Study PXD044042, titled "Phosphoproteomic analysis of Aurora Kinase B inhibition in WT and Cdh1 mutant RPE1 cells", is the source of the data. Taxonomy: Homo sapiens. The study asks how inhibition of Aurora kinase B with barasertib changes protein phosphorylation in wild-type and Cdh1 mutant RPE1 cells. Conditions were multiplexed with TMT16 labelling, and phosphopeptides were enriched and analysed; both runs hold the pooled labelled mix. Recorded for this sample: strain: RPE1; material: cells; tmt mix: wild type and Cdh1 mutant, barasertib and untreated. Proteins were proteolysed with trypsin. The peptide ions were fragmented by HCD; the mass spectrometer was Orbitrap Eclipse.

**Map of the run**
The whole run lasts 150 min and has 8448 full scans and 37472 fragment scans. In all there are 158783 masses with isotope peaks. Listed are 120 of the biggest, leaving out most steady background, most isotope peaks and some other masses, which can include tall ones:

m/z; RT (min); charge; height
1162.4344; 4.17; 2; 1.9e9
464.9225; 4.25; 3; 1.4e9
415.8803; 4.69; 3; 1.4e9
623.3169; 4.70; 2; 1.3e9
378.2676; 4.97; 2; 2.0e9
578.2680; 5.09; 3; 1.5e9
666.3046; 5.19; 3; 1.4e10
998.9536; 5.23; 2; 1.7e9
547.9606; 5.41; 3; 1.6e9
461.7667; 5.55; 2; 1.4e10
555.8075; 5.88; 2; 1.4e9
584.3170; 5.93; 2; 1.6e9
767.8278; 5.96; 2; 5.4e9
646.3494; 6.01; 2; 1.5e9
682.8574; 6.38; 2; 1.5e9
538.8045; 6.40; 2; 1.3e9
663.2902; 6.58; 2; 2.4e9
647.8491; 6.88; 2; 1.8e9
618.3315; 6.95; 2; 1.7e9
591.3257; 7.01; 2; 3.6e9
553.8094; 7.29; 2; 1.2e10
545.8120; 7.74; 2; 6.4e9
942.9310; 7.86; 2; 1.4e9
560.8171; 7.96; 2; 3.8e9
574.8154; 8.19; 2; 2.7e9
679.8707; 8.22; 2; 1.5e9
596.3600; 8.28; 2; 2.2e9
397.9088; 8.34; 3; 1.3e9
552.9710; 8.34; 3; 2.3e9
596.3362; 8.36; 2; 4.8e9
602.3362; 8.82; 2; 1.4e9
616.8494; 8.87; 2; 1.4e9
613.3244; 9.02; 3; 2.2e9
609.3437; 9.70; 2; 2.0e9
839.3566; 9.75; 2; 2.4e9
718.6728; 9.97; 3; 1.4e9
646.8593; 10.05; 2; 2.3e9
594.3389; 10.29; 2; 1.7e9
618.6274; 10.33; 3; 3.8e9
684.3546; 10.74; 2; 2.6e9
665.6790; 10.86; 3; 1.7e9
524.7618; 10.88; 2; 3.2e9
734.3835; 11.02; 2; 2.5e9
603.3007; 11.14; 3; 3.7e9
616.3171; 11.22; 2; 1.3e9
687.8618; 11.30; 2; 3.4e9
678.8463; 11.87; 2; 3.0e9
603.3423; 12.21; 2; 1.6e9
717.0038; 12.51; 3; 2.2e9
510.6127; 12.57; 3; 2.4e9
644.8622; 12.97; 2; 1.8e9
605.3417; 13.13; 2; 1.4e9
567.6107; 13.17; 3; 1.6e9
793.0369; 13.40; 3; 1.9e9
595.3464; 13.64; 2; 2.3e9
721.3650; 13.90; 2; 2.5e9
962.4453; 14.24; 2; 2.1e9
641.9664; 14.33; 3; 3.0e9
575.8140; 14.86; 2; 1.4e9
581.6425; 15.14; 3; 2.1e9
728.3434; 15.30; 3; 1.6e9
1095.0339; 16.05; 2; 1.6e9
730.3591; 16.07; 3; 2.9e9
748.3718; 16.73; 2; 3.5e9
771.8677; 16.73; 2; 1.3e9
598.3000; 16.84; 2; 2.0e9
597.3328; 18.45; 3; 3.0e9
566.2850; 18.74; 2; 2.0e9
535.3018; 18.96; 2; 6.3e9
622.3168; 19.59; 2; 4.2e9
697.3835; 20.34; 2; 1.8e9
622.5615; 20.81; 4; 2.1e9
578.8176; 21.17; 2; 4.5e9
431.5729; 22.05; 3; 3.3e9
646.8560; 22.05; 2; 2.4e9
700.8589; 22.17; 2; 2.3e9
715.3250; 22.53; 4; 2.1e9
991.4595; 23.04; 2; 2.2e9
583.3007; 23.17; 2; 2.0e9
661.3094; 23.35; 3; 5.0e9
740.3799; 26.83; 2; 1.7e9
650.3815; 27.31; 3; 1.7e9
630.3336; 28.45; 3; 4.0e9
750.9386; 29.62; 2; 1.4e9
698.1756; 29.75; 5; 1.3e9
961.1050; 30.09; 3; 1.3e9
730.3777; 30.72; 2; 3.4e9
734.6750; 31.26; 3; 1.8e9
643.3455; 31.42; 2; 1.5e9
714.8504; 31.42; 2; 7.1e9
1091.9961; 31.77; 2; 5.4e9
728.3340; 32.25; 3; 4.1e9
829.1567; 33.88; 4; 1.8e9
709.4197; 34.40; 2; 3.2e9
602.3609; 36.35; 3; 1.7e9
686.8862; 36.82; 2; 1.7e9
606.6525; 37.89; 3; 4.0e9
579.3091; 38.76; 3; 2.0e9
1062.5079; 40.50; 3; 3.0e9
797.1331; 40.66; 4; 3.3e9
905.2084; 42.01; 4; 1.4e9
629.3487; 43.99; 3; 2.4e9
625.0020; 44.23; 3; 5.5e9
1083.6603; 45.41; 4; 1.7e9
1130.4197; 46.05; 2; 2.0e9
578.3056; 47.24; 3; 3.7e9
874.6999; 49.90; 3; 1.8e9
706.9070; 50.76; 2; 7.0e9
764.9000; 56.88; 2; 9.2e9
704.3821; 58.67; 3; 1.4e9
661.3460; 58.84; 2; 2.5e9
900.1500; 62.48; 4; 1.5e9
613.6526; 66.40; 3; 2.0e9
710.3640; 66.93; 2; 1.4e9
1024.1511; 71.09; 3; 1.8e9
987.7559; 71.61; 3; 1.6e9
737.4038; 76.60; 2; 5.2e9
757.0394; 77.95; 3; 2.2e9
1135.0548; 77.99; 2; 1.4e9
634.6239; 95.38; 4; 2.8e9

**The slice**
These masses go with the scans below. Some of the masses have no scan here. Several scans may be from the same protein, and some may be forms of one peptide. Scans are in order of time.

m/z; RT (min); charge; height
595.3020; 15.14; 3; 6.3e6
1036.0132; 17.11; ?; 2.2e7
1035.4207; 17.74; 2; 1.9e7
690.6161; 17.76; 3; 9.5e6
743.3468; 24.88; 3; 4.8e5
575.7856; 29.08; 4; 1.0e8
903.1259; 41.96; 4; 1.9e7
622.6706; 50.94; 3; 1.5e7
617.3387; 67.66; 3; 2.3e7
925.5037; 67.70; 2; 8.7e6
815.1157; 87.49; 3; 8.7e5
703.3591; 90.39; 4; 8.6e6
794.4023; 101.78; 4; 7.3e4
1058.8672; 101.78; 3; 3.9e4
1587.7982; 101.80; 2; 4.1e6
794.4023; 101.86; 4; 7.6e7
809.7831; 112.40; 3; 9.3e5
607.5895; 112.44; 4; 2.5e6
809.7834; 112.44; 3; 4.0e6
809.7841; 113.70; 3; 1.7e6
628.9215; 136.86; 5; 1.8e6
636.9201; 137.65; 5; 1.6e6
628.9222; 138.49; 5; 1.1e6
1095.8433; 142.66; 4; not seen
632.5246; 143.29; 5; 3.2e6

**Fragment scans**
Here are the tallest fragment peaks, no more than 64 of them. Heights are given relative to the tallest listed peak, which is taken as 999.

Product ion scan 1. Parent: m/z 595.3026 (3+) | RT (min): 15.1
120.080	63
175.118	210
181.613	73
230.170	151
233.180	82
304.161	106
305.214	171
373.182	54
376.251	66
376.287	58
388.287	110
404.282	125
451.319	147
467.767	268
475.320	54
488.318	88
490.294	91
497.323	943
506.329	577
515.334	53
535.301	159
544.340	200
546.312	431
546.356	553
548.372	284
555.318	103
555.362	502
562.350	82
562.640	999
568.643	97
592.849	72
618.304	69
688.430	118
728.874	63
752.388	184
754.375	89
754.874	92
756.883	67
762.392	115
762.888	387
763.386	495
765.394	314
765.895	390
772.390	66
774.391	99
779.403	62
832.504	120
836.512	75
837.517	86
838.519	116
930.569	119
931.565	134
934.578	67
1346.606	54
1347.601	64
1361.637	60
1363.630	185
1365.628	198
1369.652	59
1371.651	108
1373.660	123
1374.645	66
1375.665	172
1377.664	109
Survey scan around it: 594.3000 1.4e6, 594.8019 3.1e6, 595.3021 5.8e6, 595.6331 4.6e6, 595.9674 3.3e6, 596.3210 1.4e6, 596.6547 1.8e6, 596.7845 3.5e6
Explained peaks:
175.118,y1 +R
304.161,y2 +E
376.251,b1 +[TMTpro]-A
490.294,b2 +N
752.388,b4 +FD
592.849,b5(2+) +K[TMTpro]
373.182,y3-H3PO4
467.767,y5-H3PO4(2+)
562.640,parent-H3PO4(3+)
120.080,immonium F
305.214,intact tag
ID: [TMTpro]-ANFDK[TMTpro]ES[Phospho]ER - 99%
Protein: Importin subunit beta-1 (KPNB1, Q14974)

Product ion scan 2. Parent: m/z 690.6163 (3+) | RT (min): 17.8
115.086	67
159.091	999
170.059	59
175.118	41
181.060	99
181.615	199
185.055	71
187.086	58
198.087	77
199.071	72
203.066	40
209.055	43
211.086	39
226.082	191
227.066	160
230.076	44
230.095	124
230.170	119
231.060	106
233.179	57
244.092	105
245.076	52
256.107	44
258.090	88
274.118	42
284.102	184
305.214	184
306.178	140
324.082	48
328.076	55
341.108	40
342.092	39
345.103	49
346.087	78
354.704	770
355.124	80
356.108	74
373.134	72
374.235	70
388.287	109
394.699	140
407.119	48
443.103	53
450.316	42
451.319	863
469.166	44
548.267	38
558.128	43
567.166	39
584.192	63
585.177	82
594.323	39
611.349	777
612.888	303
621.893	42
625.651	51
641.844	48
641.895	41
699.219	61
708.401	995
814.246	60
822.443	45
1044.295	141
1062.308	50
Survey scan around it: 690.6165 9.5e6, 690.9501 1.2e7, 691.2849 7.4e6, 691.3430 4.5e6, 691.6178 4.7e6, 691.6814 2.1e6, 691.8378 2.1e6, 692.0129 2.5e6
Explained peaks:
451.319,y1 +K[TMTpro]
611.349,y2 +C[Carbamidomethyl]
306.178,y2(2+)
708.401,y3 +P
354.704,y3(2+)
822.443,y4 +N
244.092,b2 +QD
373.134,b3 +E
1062.308,b9
594.323,y2-NH3
226.082,b2-H2O
227.066,b2-NH3
355.124,b3-H2O
356.108,b3-NH3
469.166,b4-H2O
584.192,b5-H2O
585.177,b5-NH3
699.219,b6-H2O
814.246,b7-H2O
1044.295,b9-H2O
203.066,int DD-CO
230.076,int ND
230.095,int PC[Carbamidomethyl]-CO
231.060,int DD
245.076,int DE
258.090,int PC[Carbamidomethyl]
345.103,int NDD
346.087,int DDD
159.091,immonium W
305.214,intact tag
ID: QDENDDDDDWNPC[Carbamidomethyl]K[TMTpro] - 99%
Protein: Importin subunit beta-1 (KPNB1, Q14974)

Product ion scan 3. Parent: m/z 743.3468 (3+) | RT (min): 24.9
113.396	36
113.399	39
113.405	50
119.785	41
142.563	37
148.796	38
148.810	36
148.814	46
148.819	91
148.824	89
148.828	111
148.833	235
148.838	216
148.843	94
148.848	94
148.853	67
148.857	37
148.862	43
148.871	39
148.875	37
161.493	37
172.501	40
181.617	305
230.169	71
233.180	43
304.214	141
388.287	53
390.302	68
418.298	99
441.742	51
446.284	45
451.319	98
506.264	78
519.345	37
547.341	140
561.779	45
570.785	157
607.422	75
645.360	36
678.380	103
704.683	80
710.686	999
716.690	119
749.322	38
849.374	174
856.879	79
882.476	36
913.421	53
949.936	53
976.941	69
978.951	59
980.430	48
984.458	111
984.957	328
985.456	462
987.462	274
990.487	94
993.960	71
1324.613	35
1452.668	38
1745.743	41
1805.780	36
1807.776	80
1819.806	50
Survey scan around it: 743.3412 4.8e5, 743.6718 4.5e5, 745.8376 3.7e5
Explained peaks:
451.319,y1 +K[TMTpro]
607.422,y2 +R
304.214,y2(2+)
882.476,y4 +C[Carbamidomethyl]D
441.742,y4(2+)
506.264,y5(2+) +E
570.785,y6(2+) +E
418.298,b1 +[TMTpro]-L
547.341,b2 +E
678.380,b3 +M
561.779,y6-H2O(2+)
1324.613,y8-H3PO4
1452.668,y9-H3PO4
856.879,y11-H3PO4(2+)
990.487,b6-H3PO4
390.302,a1
519.345,a2
710.686,parent-H3PO4(3+)
ID: [TMTpro]-LEMQS[Phospho]DEEC[Carbamidomethyl]DRK[TMTpro] - 99%
Protein: Zinc finger protein Helios (IKZF2, Q9UKS7)

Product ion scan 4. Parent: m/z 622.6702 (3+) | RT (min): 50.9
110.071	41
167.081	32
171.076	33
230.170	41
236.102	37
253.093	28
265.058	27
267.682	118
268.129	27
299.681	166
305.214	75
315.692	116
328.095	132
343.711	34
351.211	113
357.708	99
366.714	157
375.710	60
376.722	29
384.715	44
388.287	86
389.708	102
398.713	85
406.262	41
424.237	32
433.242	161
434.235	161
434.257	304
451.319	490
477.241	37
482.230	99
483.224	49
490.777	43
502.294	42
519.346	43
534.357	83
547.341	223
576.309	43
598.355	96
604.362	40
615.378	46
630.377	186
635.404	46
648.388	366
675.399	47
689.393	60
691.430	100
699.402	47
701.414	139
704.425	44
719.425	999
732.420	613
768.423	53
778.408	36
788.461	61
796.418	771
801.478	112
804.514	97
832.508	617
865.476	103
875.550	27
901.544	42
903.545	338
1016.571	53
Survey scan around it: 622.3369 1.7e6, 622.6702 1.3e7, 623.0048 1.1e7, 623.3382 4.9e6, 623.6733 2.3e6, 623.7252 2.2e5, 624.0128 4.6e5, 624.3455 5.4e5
Explained peaks:
451.319,y1 +K[TMTpro]
598.355,y2 +M[Oxidation]
299.681,y2(2+)
699.402,y3 +T
482.230,y5(2+) +PS[Phospho]
434.257,b1 +[TMTpro]-E
547.341,b2 +I
648.388,b3 +T
719.425,b4 +A
832.508,b5 +L
903.545,b6 +A
534.357,y2-CH4SO
267.682,y2-CH4SO(2+)
635.404,y3-CH4SO
768.423,y4-H3PO4
384.715,y4-H3PO4(2+)
865.476,y5-H3PO4
433.242,y5-H3PO4(2+)
630.377,b3-H2O
701.414,b4-H2O
406.262,a1
519.346,a2
691.430,a4
804.514,a5
875.550,a6
265.058,int PS[Phospho]
305.214,intact tag
ID: [TMTpro]-EITALAPS[Phospho]TM[Oxidation]K[TMTpro] - 98%
Protein: Actin, cytoplasmic 2 (ACTG1, P63261) (or a close relative)

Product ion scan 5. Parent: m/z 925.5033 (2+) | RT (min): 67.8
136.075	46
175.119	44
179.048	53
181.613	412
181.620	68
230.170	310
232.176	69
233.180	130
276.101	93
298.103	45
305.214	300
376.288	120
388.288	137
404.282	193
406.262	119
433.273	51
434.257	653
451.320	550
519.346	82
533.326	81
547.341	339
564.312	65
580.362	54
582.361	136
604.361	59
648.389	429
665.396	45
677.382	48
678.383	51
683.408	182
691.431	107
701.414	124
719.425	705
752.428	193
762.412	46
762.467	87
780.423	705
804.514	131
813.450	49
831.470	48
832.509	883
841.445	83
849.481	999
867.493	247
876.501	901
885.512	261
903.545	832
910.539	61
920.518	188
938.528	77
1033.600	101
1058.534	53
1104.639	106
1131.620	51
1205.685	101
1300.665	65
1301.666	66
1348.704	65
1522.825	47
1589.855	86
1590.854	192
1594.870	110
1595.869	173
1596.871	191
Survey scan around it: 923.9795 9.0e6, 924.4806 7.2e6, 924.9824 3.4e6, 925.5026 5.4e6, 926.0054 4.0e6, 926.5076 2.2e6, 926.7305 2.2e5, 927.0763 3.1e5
Relative to scan 4, the neutral mass is about 16.00 Da lighter. Recurring here: scan 4's b1, b2, b3, b4, b5, b6 and y1. Shifted by that mass: that scan's y2 to 582.361, y3 to 683.408.
Explained peaks:
451.320,y1 +K[TMTpro]
582.361,y2 +M
683.408,y3 +T
434.257,b1 +[TMTpro]-E
547.341,b2 +I
648.389,b3 +T
719.425,b4 +A
832.509,b5 +L
903.545,b6 +A
665.396,y3-H2O
752.428,y4-H3PO4
849.481,y5-H3PO4
920.518,y6-H3PO4
1033.600,y7-H3PO4
1104.639,y8-H3PO4
1205.685,y9-H3PO4
701.414,b4-H2O
406.262,a1
519.346,a2
691.431,a4
804.514,a5
305.214,intact tag
ID: [TMTpro]-EITALAPS[Phospho]TMK[TMTpro] - 98%
Protein: Actin, cytoplasmic 2 (ACTG1, P63261) (or a close relative)

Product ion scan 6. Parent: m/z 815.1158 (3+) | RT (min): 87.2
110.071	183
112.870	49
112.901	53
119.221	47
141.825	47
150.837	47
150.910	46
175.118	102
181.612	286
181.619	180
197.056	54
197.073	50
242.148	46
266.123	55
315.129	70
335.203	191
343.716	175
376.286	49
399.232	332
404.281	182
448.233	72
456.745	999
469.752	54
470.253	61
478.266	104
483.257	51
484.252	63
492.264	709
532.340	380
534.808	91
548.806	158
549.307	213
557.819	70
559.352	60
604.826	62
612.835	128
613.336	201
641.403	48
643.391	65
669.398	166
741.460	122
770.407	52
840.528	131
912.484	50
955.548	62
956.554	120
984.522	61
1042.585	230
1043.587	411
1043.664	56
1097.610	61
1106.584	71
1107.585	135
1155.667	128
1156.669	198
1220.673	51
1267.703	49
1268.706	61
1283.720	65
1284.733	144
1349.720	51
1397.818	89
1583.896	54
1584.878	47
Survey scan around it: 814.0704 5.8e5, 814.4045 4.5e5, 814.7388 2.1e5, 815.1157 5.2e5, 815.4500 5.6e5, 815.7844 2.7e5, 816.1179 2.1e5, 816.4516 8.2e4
Explained peaks:
175.118,y1 +R
559.352,y5
1106.584,y10
404.281,b1 +[TMTpro]-V
532.340,b2 +Q
669.398,b3 +H
335.203,b3(2+)
399.232,b4(2+) +Q
912.484,b5 +D
456.745,b5(2+)
492.264,b6(2+) +A
548.806,b7(2+) +L
612.835,b8(2+) +Q
770.407,b11(2+) +ISD
741.460,y7-CH4SO
840.528,y8-CH4SO
955.548,y9-CH4SO
1042.585,y10-CH4SO
1155.667,y11-CH4SO
1283.720,y12-CH4SO
448.233,b5-NH3(2+)
483.257,b6-H2O(2+)
376.286,a1
641.403,a3
242.148,int LQ
266.123,int QH
315.129,int QDA
110.071,immonium H
549.307,b7(2+)+i
ID: [TMTpro]-VQHQDALQISDVVM[Oxidation]ASLLR - 99%
Protein: Importin subunit beta-1 (KPNB1, Q14974)

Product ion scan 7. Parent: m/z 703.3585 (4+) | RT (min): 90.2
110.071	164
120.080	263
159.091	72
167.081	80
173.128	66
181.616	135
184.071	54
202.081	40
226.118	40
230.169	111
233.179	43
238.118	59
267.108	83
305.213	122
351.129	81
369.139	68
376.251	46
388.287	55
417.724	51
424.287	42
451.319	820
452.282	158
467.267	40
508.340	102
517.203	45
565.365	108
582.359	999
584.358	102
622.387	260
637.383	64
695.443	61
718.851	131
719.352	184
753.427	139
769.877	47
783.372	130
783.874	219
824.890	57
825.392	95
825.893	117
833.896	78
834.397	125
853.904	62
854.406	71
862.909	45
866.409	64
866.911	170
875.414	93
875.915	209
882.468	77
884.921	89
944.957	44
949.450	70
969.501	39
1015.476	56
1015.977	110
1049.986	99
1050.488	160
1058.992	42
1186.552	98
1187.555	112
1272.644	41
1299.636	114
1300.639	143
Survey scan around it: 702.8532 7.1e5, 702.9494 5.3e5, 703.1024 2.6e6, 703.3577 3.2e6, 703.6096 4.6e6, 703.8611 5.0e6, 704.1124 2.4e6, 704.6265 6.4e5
Explained peaks:
451.319,y1 +K[TMTpro]
582.359,y2 +M
695.443,y3 +I
452.282,b1 +[TMTpro]-F
565.365,b2 +L
622.387,b3 +G
753.427,b4 +M
882.468,b5 +E
969.501,b6 +S
1186.552,b8 +C[Carbamidomethyl]G
1299.636,b9 +I
718.851,b10(2+) +H
783.372,b11(2+) +E
833.896,b12(2+) +T
824.890,b12-H2O(2+)
875.414,b13-H2O(2+)
1049.986,b16-NH3(2+)
424.287,a1
184.071,int NS-H2O
202.081,int NS
267.108,int HE
110.071,immonium H
120.080,immonium F
305.213,intact tag
719.352,b10(2+)+i
783.874,b11(2+)+i
825.392,b12-H2O(2+)+i
825.893,b12-H2O(2+)+2i
834.397,b12(2+)+i
1050.488,b16-NH3(2+)+i
1187.555,b8+i
1300.639,b9+i
ID: [TMTpro]-FLGMESC[Carbamidomethyl]GIHETTFNSIMK[TMTpro] - 99%
Protein: Actin, cytoplasmic 2 (ACTG1, P63261) (or a close relative)

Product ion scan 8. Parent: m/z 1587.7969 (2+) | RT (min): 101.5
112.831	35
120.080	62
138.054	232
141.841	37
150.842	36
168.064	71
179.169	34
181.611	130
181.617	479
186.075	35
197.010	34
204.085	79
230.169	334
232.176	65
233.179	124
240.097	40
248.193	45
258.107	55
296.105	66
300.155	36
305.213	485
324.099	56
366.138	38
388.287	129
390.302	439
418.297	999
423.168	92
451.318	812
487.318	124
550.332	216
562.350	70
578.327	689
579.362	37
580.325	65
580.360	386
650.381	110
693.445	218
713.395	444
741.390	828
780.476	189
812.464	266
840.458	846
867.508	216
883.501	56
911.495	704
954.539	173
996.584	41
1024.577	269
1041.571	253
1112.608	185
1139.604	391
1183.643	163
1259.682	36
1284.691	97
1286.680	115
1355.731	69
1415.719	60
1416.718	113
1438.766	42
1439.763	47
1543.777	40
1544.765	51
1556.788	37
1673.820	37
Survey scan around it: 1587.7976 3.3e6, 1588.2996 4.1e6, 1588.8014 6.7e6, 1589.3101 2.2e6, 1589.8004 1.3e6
Explained peaks:
451.318,y1 +K[TMTpro]
580.360,y2 +E
693.445,y3 +L
780.476,y4 +S
867.508,y5 +S
954.539,y6 +S
1041.571,y7 +S
1112.608,y8 +A
1183.643,y9 +A
1284.691,y10 +T
1355.731,y11 +A
418.297,b1 +[TMTpro]-L
578.327,b2 +C[Carbamidomethyl]
741.390,b3 +Y
840.458,b4 +V
911.495,b5 +A
1024.577,b6 +L
1139.604,b7 +D
1286.680,b8 +F
1415.719,b9 +E
1543.777,b10 +Q
562.350,y2-H2O
1438.766,y12-CH4SO
390.302,a1
550.332,a2
713.395,a3
812.464,a4
883.501,a5
996.584,a6
240.097,int EQ-H2O
258.107,int EQ
296.105,int C[Carbamidomethyl]Y-CO
300.155,int ALD
324.099,int C[Carbamidomethyl]Y
423.168,int C[Carbamidomethyl]YV
120.080,immonium F
305.213,intact tag
1439.763,y12-CH4SO+i
ID: [TMTpro]-LC[Carbamidomethyl]YVALDFEQEM[Oxidation]ATAASSSSLEK[TMTpro] - 99%
Protein: Actin, cytoplasmic 2 (ACTG1, P63261) (or a close relative)

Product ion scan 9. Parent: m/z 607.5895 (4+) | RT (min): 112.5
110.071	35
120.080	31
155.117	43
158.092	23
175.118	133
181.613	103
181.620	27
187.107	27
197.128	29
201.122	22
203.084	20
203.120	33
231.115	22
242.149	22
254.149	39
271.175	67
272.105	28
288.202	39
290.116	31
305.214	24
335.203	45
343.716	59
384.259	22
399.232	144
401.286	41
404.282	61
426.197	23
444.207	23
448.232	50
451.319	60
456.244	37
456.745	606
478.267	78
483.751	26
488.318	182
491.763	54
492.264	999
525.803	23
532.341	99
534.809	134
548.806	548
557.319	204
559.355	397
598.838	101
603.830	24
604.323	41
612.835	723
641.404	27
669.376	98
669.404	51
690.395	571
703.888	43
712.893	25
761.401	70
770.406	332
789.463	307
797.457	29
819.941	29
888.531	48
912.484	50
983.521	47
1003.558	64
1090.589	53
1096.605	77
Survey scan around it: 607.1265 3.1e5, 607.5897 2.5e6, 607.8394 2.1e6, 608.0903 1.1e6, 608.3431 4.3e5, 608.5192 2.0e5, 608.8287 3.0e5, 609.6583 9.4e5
Compared with scan 6, the neutral mass is about 16.00 Da lighter. The peaks in common include scan 6's b5, b5(2+), b6(2+), b7(2+), b8(2+), b11(2+), y1 and y5. Shifted by that mass: that scan's y10 to 1090.589.
Explained peaks:
175.118,y1 +R
288.202,y2 +L
401.286,y3 +L
488.318,y4 +S
559.355,y5 +A
690.395,y6 +M
789.463,y7 +V
888.531,y8 +V
1003.558,y9 +D
1090.589,y10 +S
404.282,b1 +[TMTpro]-V
532.341,b2 +Q
669.404,b3 +H
335.203,b3(2+)
797.457,b4 +Q
399.232,b4(2+)
912.484,b5 +D
456.745,b5(2+)
983.521,b6 +A
492.264,b6(2+)
1096.605,b7 +L
548.806,b7(2+)
612.835,b8(2+) +Q
669.376,b9(2+) +I
712.893,b10(2+) +S
770.406,b11(2+) +D
819.941,b12(2+) +V
158.092,y1-NH3
271.175,y2-NH3
384.259,y3-NH3
448.232,b5-NH3(2+)
483.751,b6-NH3(2+)
603.830,b8-H2O(2+)
604.323,b8-NH3(2+)
703.888,b10-H2O(2+)
761.401,b11-H2O(2+)
641.404,a3
201.122,int IS
203.084,int MA
203.120,int VM-CO
231.115,int VM
242.149,int LQ
272.105,int MAS-H2O
290.116,int MAS
444.207,int QISD
110.071,immonium H
305.214,intact tag
ID: [TMTpro]-VQHQDALQISDVVMASLLR - 99%
Protein: Importin subunit beta-1 (KPNB1, Q14974)

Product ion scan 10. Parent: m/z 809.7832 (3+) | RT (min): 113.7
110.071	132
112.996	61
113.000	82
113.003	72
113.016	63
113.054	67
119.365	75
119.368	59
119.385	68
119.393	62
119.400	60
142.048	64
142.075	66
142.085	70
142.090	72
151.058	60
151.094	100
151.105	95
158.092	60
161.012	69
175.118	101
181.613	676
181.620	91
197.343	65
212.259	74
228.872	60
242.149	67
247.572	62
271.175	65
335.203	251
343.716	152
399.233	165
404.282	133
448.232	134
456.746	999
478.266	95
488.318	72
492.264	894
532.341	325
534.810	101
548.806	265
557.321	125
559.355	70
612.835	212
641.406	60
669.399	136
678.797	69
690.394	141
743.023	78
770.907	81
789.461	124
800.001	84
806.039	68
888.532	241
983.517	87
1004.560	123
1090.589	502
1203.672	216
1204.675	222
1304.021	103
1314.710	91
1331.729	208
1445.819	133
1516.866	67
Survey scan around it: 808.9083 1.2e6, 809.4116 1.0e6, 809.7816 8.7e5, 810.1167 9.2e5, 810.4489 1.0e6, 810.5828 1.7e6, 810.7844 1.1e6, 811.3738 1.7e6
Same neutral mass as scan 9, in a different charge state. Shared peaks include scan 9's b8(2+), y1, y4, y5, y6, y7, y8 and y10.
Explained peaks:
175.118,y1 +R
488.318,y4 +SLL
559.355,y5 +A
690.394,y6 +M
789.461,y7 +V
888.532,y8 +V
1090.589,y10 +SD
1203.672,y11 +I
1331.729,y12 +Q
404.282,b1 +[TMTpro]-V
532.341,b2 +Q
669.399,b3 +H
335.203,b3(2+)
399.233,b4(2+) +Q
456.746,b5(2+) +D
983.517,b6 +A
492.264,b6(2+)
548.806,b7(2+) +L
612.835,b8(2+) +Q
158.092,y1-NH3
271.175,y2-NH3
1314.710,y12-NH3
448.232,b5-NH3(2+)
641.406,a3
242.149,int LQ
110.071,immonium H
1204.675,y11+i
ID: [TMTpro]-VQHQDALQISDVVMASLLR - 99%
Protein: Importin subunit beta-1 (KPNB1, Q14974)

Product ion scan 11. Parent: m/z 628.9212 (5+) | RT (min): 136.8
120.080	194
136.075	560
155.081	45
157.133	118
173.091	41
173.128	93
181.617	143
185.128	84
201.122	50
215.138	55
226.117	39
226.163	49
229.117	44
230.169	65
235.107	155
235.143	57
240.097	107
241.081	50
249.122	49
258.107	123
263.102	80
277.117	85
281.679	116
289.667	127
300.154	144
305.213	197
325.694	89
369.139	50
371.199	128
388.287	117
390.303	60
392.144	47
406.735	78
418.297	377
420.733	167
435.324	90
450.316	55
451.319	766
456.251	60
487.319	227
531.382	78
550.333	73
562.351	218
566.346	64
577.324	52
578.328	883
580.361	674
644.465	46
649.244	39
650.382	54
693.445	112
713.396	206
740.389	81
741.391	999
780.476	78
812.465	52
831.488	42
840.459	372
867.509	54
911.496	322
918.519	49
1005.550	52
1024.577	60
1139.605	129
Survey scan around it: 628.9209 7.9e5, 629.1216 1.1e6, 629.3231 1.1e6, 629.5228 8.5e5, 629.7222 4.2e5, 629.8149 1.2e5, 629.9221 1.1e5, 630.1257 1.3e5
Relative to scan 8, the neutral mass is about 34.01 Da lighter. The peaks in common include scan 8's b5, b6, b7, y1, y2, y3, y4 and y5.
Explained peaks:
451.319,y1 +K[TMTpro]
226.163,y1(2+)
580.361,y2 +E
693.445,y3 +L
780.476,y4 +S
867.509,y5 +S
418.297,b1 +[TMTpro]-L
578.328,b2 +C[Carbamidomethyl]
741.391,b3 +Y
840.459,b4 +V
911.496,b5 +A
1024.577,b6 +L
1139.605,b7 +D
562.351,y2-H2O
281.679,y2-H2O(2+)
918.519,y6-H2O
1005.550,y7-H2O
390.303,a1
550.333,a2
713.396,a3
812.465,a4
155.081,int AT-H2O
157.133,int AL-CO
173.091,int AT
173.128,int SL-CO
185.128,int AL
201.122,int SL
229.117,int LD
235.107,int DF-CO
240.097,int EQ-H2O
249.122,int FE-CO
258.107,int EQ
263.102,int DF
277.117,int FE
300.154,int ALD
392.144,int DFE
120.080,immonium F
136.075,immonium Y
305.213,intact tag
ID: [TMTpro]-LC[Carbamidomethyl]YVALDFEQEMATAASS[Dehydrated]SSLEK[TMTpro] - 60%; else [TMTpro]-LC[Carbamidomethyl]YVALDFEQEMATAAS[Dehydrated]SSSLEK[TMTpro] - 15%; else [TMTpro]-LC[Carbamidomethyl]YVALDFEQEMATAASSS[Dehydrated]SLEK[TMTpro] - 10%
Protein: Actin, cytoplasmic 2 (ACTG1, P63261) (or a close relative)

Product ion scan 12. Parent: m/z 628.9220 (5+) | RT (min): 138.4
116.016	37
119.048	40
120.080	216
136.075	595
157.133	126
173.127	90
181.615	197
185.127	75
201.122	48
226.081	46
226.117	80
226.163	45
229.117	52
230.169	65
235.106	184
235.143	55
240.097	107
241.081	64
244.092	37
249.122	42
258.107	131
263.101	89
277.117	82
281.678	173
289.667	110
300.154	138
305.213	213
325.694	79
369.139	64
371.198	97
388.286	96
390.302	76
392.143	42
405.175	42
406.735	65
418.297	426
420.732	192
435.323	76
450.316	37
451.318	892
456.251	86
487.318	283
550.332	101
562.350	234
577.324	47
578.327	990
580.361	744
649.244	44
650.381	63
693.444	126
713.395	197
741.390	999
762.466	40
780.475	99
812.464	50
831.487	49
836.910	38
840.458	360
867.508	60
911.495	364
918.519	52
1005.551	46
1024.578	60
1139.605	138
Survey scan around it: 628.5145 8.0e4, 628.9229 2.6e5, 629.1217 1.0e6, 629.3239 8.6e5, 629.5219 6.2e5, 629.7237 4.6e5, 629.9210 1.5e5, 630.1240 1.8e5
Explained peaks: none
ID: unidentified

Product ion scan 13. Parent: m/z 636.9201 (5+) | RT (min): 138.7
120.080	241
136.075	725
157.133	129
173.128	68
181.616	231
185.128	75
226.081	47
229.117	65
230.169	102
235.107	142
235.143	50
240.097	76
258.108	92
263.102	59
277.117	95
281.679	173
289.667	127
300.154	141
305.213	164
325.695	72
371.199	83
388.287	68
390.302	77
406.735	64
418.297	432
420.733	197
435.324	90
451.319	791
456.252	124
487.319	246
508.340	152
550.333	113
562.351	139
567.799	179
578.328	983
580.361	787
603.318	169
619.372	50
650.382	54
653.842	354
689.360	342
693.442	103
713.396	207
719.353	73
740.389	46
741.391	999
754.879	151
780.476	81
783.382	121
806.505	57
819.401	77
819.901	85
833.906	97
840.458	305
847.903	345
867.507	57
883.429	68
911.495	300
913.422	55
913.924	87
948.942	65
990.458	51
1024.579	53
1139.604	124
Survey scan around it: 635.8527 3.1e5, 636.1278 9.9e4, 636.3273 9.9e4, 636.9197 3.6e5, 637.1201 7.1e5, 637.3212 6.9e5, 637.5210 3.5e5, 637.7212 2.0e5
Explained peaks: none
ID: not identified

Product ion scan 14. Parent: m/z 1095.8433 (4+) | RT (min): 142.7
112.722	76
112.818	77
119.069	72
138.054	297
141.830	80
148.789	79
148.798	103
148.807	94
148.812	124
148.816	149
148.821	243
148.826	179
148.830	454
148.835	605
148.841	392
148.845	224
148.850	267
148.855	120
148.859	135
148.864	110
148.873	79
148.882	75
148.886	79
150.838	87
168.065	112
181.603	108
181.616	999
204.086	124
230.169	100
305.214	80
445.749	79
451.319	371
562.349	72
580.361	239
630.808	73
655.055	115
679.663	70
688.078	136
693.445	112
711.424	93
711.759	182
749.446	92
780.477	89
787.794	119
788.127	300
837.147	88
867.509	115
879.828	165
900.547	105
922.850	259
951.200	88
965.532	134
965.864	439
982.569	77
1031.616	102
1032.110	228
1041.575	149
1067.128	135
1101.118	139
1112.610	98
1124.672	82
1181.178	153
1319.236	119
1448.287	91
Against scan 8, this peptide measures about 1205.76 Da heavier. Shared peaks include that scan's y1, y2, y3, y4, y5, y7 and y8.
Explained peaks:
451.319,y1 +K[TMTpro]
580.361,y2 +E
693.445,y3 +L
780.477,y4 +S
867.509,y5 +S
1041.575,y7 +SS
1112.610,y8 +A
900.547,b7(2+)
655.055,b8(3+) +Y
1031.616,b9(2+) +V
688.078,b9(3+)
1067.128,b10(2+) +A
711.759,b10(3+)
749.446,b11(3+) +L
1181.178,b12(2+) +D
787.794,b12(3+)
1319.236,b14(2+) +FE
879.828,b14(3+)
965.532,b16(3+) +QE
562.349,y2-H2O
305.214,intact tag
788.127,b12(3+)+i
965.864,b16(3+)+i
1032.110,b9(2+)+i
ID: [TMTpro]-DIK[TMTpro]EK[TMTpro]LC[Carbamidomethyl]YVALDFEQEMATAASSSSLEK[TMTpro] - 99%
Protein: Actin, cytoplasmic 2 (ACTG1, P63261) (or a close relative)

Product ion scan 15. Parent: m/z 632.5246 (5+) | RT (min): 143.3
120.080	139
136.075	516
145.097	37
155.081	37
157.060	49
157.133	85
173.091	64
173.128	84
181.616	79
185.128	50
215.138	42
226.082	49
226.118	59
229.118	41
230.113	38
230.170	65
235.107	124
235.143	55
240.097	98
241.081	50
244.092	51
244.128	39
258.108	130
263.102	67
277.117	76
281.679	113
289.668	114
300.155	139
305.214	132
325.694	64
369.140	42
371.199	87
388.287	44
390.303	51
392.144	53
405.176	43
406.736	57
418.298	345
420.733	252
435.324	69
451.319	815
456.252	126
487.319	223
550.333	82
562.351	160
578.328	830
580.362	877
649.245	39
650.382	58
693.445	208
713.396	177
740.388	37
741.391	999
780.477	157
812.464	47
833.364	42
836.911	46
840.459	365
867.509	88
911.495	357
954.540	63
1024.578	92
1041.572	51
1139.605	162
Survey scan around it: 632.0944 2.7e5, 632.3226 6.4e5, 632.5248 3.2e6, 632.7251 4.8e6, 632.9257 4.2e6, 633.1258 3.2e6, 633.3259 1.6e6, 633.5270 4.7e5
Relative to scan 8, this peptide measures about 15.99 Da lighter. Recurring here: scan 8's b7, y1, y2, y3, y4, y5, y6 and y7.
Explained peaks:
451.319,y1 +K[TMTpro]
580.362,y2 +E
693.445,y3 +L
780.477,y4 +S
867.509,y5 +S
954.540,y6 +S
1041.572,y7 +S
418.298,b1 +[TMTpro]-L
578.328,b2 +C[Carbamidomethyl]
741.391,b3 +Y
840.459,b4 +V
911.495,b5 +A
1024.578,b6 +L
1139.605,b7 +D
562.351,y2-H2O
281.679,y2-H2O(2+)
390.303,a1
550.333,a2
713.396,a3
812.464,a4
145.097,int AT-CO
155.081,int AT-H2O
157.133,int AL-CO
173.091,int AT
185.128,int AL
226.118,int ATA-H2O
229.118,int LD
230.113,int AAS
235.107,int DF-CO
240.097,int EQ-H2O
244.128,int ATA
258.108,int EQ
263.102,int DF
277.117,int FE
300.155,int ALD
392.144,int DFE
405.176,int FEQ
120.080,immonium F
136.075,immonium Y
305.214,intact tag
ID: [TMTpro]-LC[Carbamidomethyl]YVALDFEQEMATAASSSSLEK[TMTpro] - 99%
Protein: Actin, cytoplasmic 2 (ACTG1, P63261) (or a close relative)

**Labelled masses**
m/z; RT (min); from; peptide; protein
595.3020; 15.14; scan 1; [TMTpro]-ANFDK[TMTpro]ES[Phospho]ER; KPNB1
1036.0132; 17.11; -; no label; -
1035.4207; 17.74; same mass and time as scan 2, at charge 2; QDENDDDDDWNPC[Carbamidomethyl]K[TMTpro]; KPNB1
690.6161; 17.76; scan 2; QDENDDDDDWNPC[Carbamidomethyl]K[TMTpro]; KPNB1
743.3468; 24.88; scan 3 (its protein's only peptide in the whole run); [TMTpro]-LEMQS[Phospho]DEEC[Carbamidomethyl]DRK[TMTpro]; IKZF2 (rests on one peptide)
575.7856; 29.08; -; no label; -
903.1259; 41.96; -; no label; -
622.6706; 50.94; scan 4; [TMTpro]-EITALAPS[Phospho]TM[Oxidation]K[TMTpro]; ACTG1 (or a close relative)
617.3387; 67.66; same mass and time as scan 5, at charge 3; [TMTpro]-EITALAPS[Phospho]TMK[TMTpro]; ACTG1 (or a close relative)
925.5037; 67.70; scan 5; [TMTpro]-EITALAPS[Phospho]TMK[TMTpro]; ACTG1 (or a close relative)
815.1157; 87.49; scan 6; [TMTpro]-VQHQDALQISDVVM[Oxidation]ASLLR; KPNB1
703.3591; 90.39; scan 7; [TMTpro]-FLGMESC[Carbamidomethyl]GIHETTFNSIMK[TMTpro]; ACTG1 (or a close relative)
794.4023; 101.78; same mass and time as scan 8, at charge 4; [TMTpro]-LC[Carbamidomethyl]YVALDFEQEM[Oxidation]ATAASSSSLEK[TMTpro]; ACTG1 (or a close relative)
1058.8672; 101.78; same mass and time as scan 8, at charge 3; [TMTpro]-LC[Carbamidomethyl]YVALDFEQEM[Oxidation]ATAASSSSLEK[TMTpro]; ACTG1 (or a close relative)
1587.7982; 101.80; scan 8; [TMTpro]-LC[Carbamidomethyl]YVALDFEQEM[Oxidation]ATAASSSSLEK[TMTpro]; ACTG1 (or a close relative)
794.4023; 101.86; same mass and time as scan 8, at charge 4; [TMTpro]-LC[Carbamidomethyl]YVALDFEQEM[Oxidation]ATAASSSSLEK[TMTpro]; ACTG1 (or a close relative)
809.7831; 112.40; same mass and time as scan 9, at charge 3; [TMTpro]-VQHQDALQISDVVMASLLR; KPNB1
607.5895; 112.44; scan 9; [TMTpro]-VQHQDALQISDVVMASLLR; KPNB1
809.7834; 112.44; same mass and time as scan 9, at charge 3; [TMTpro]-VQHQDALQISDVVMASLLR; KPNB1
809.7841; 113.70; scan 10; [TMTpro]-VQHQDALQISDVVMASLLR; KPNB1
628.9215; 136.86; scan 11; [TMTpro]-LC[Carbamidomethyl]YVALDFEQEMATAASS[Dehydrated]SSLEK[TMTpro] (site uncertain); ACTG1 (or a close relative)
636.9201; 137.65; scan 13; no label; -
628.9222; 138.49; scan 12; no label; -
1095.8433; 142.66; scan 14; [TMTpro]-DIK[TMTpro]EK[TMTpro]LC[Carbamidomethyl]YVALDFEQEMATAASSSSLEK[TMTpro]; ACTG1 (or a close relative)
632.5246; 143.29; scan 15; [TMTpro]-LC[Carbamidomethyl]YVALDFEQEMATAASSSSLEK[TMTpro]; ACTG1 (or a close relative)

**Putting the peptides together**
- Scans 1, 2, 6, 9 and 10: 3 peptides of Importin subunit beta-1 (KPNB1, Q14974). These scans cover residues 207-215, 333-346 and 595-613 of its 876 residues.
- Scans 4, 5, 7, 8, 11, 14 and 15: 4 peptides of Actin, cytoplasmic 2 (ACTG1, P63261). These scans cover residues 211-238, 266-284 and 316-326 of its 375 residues. Each could also come from a close relative.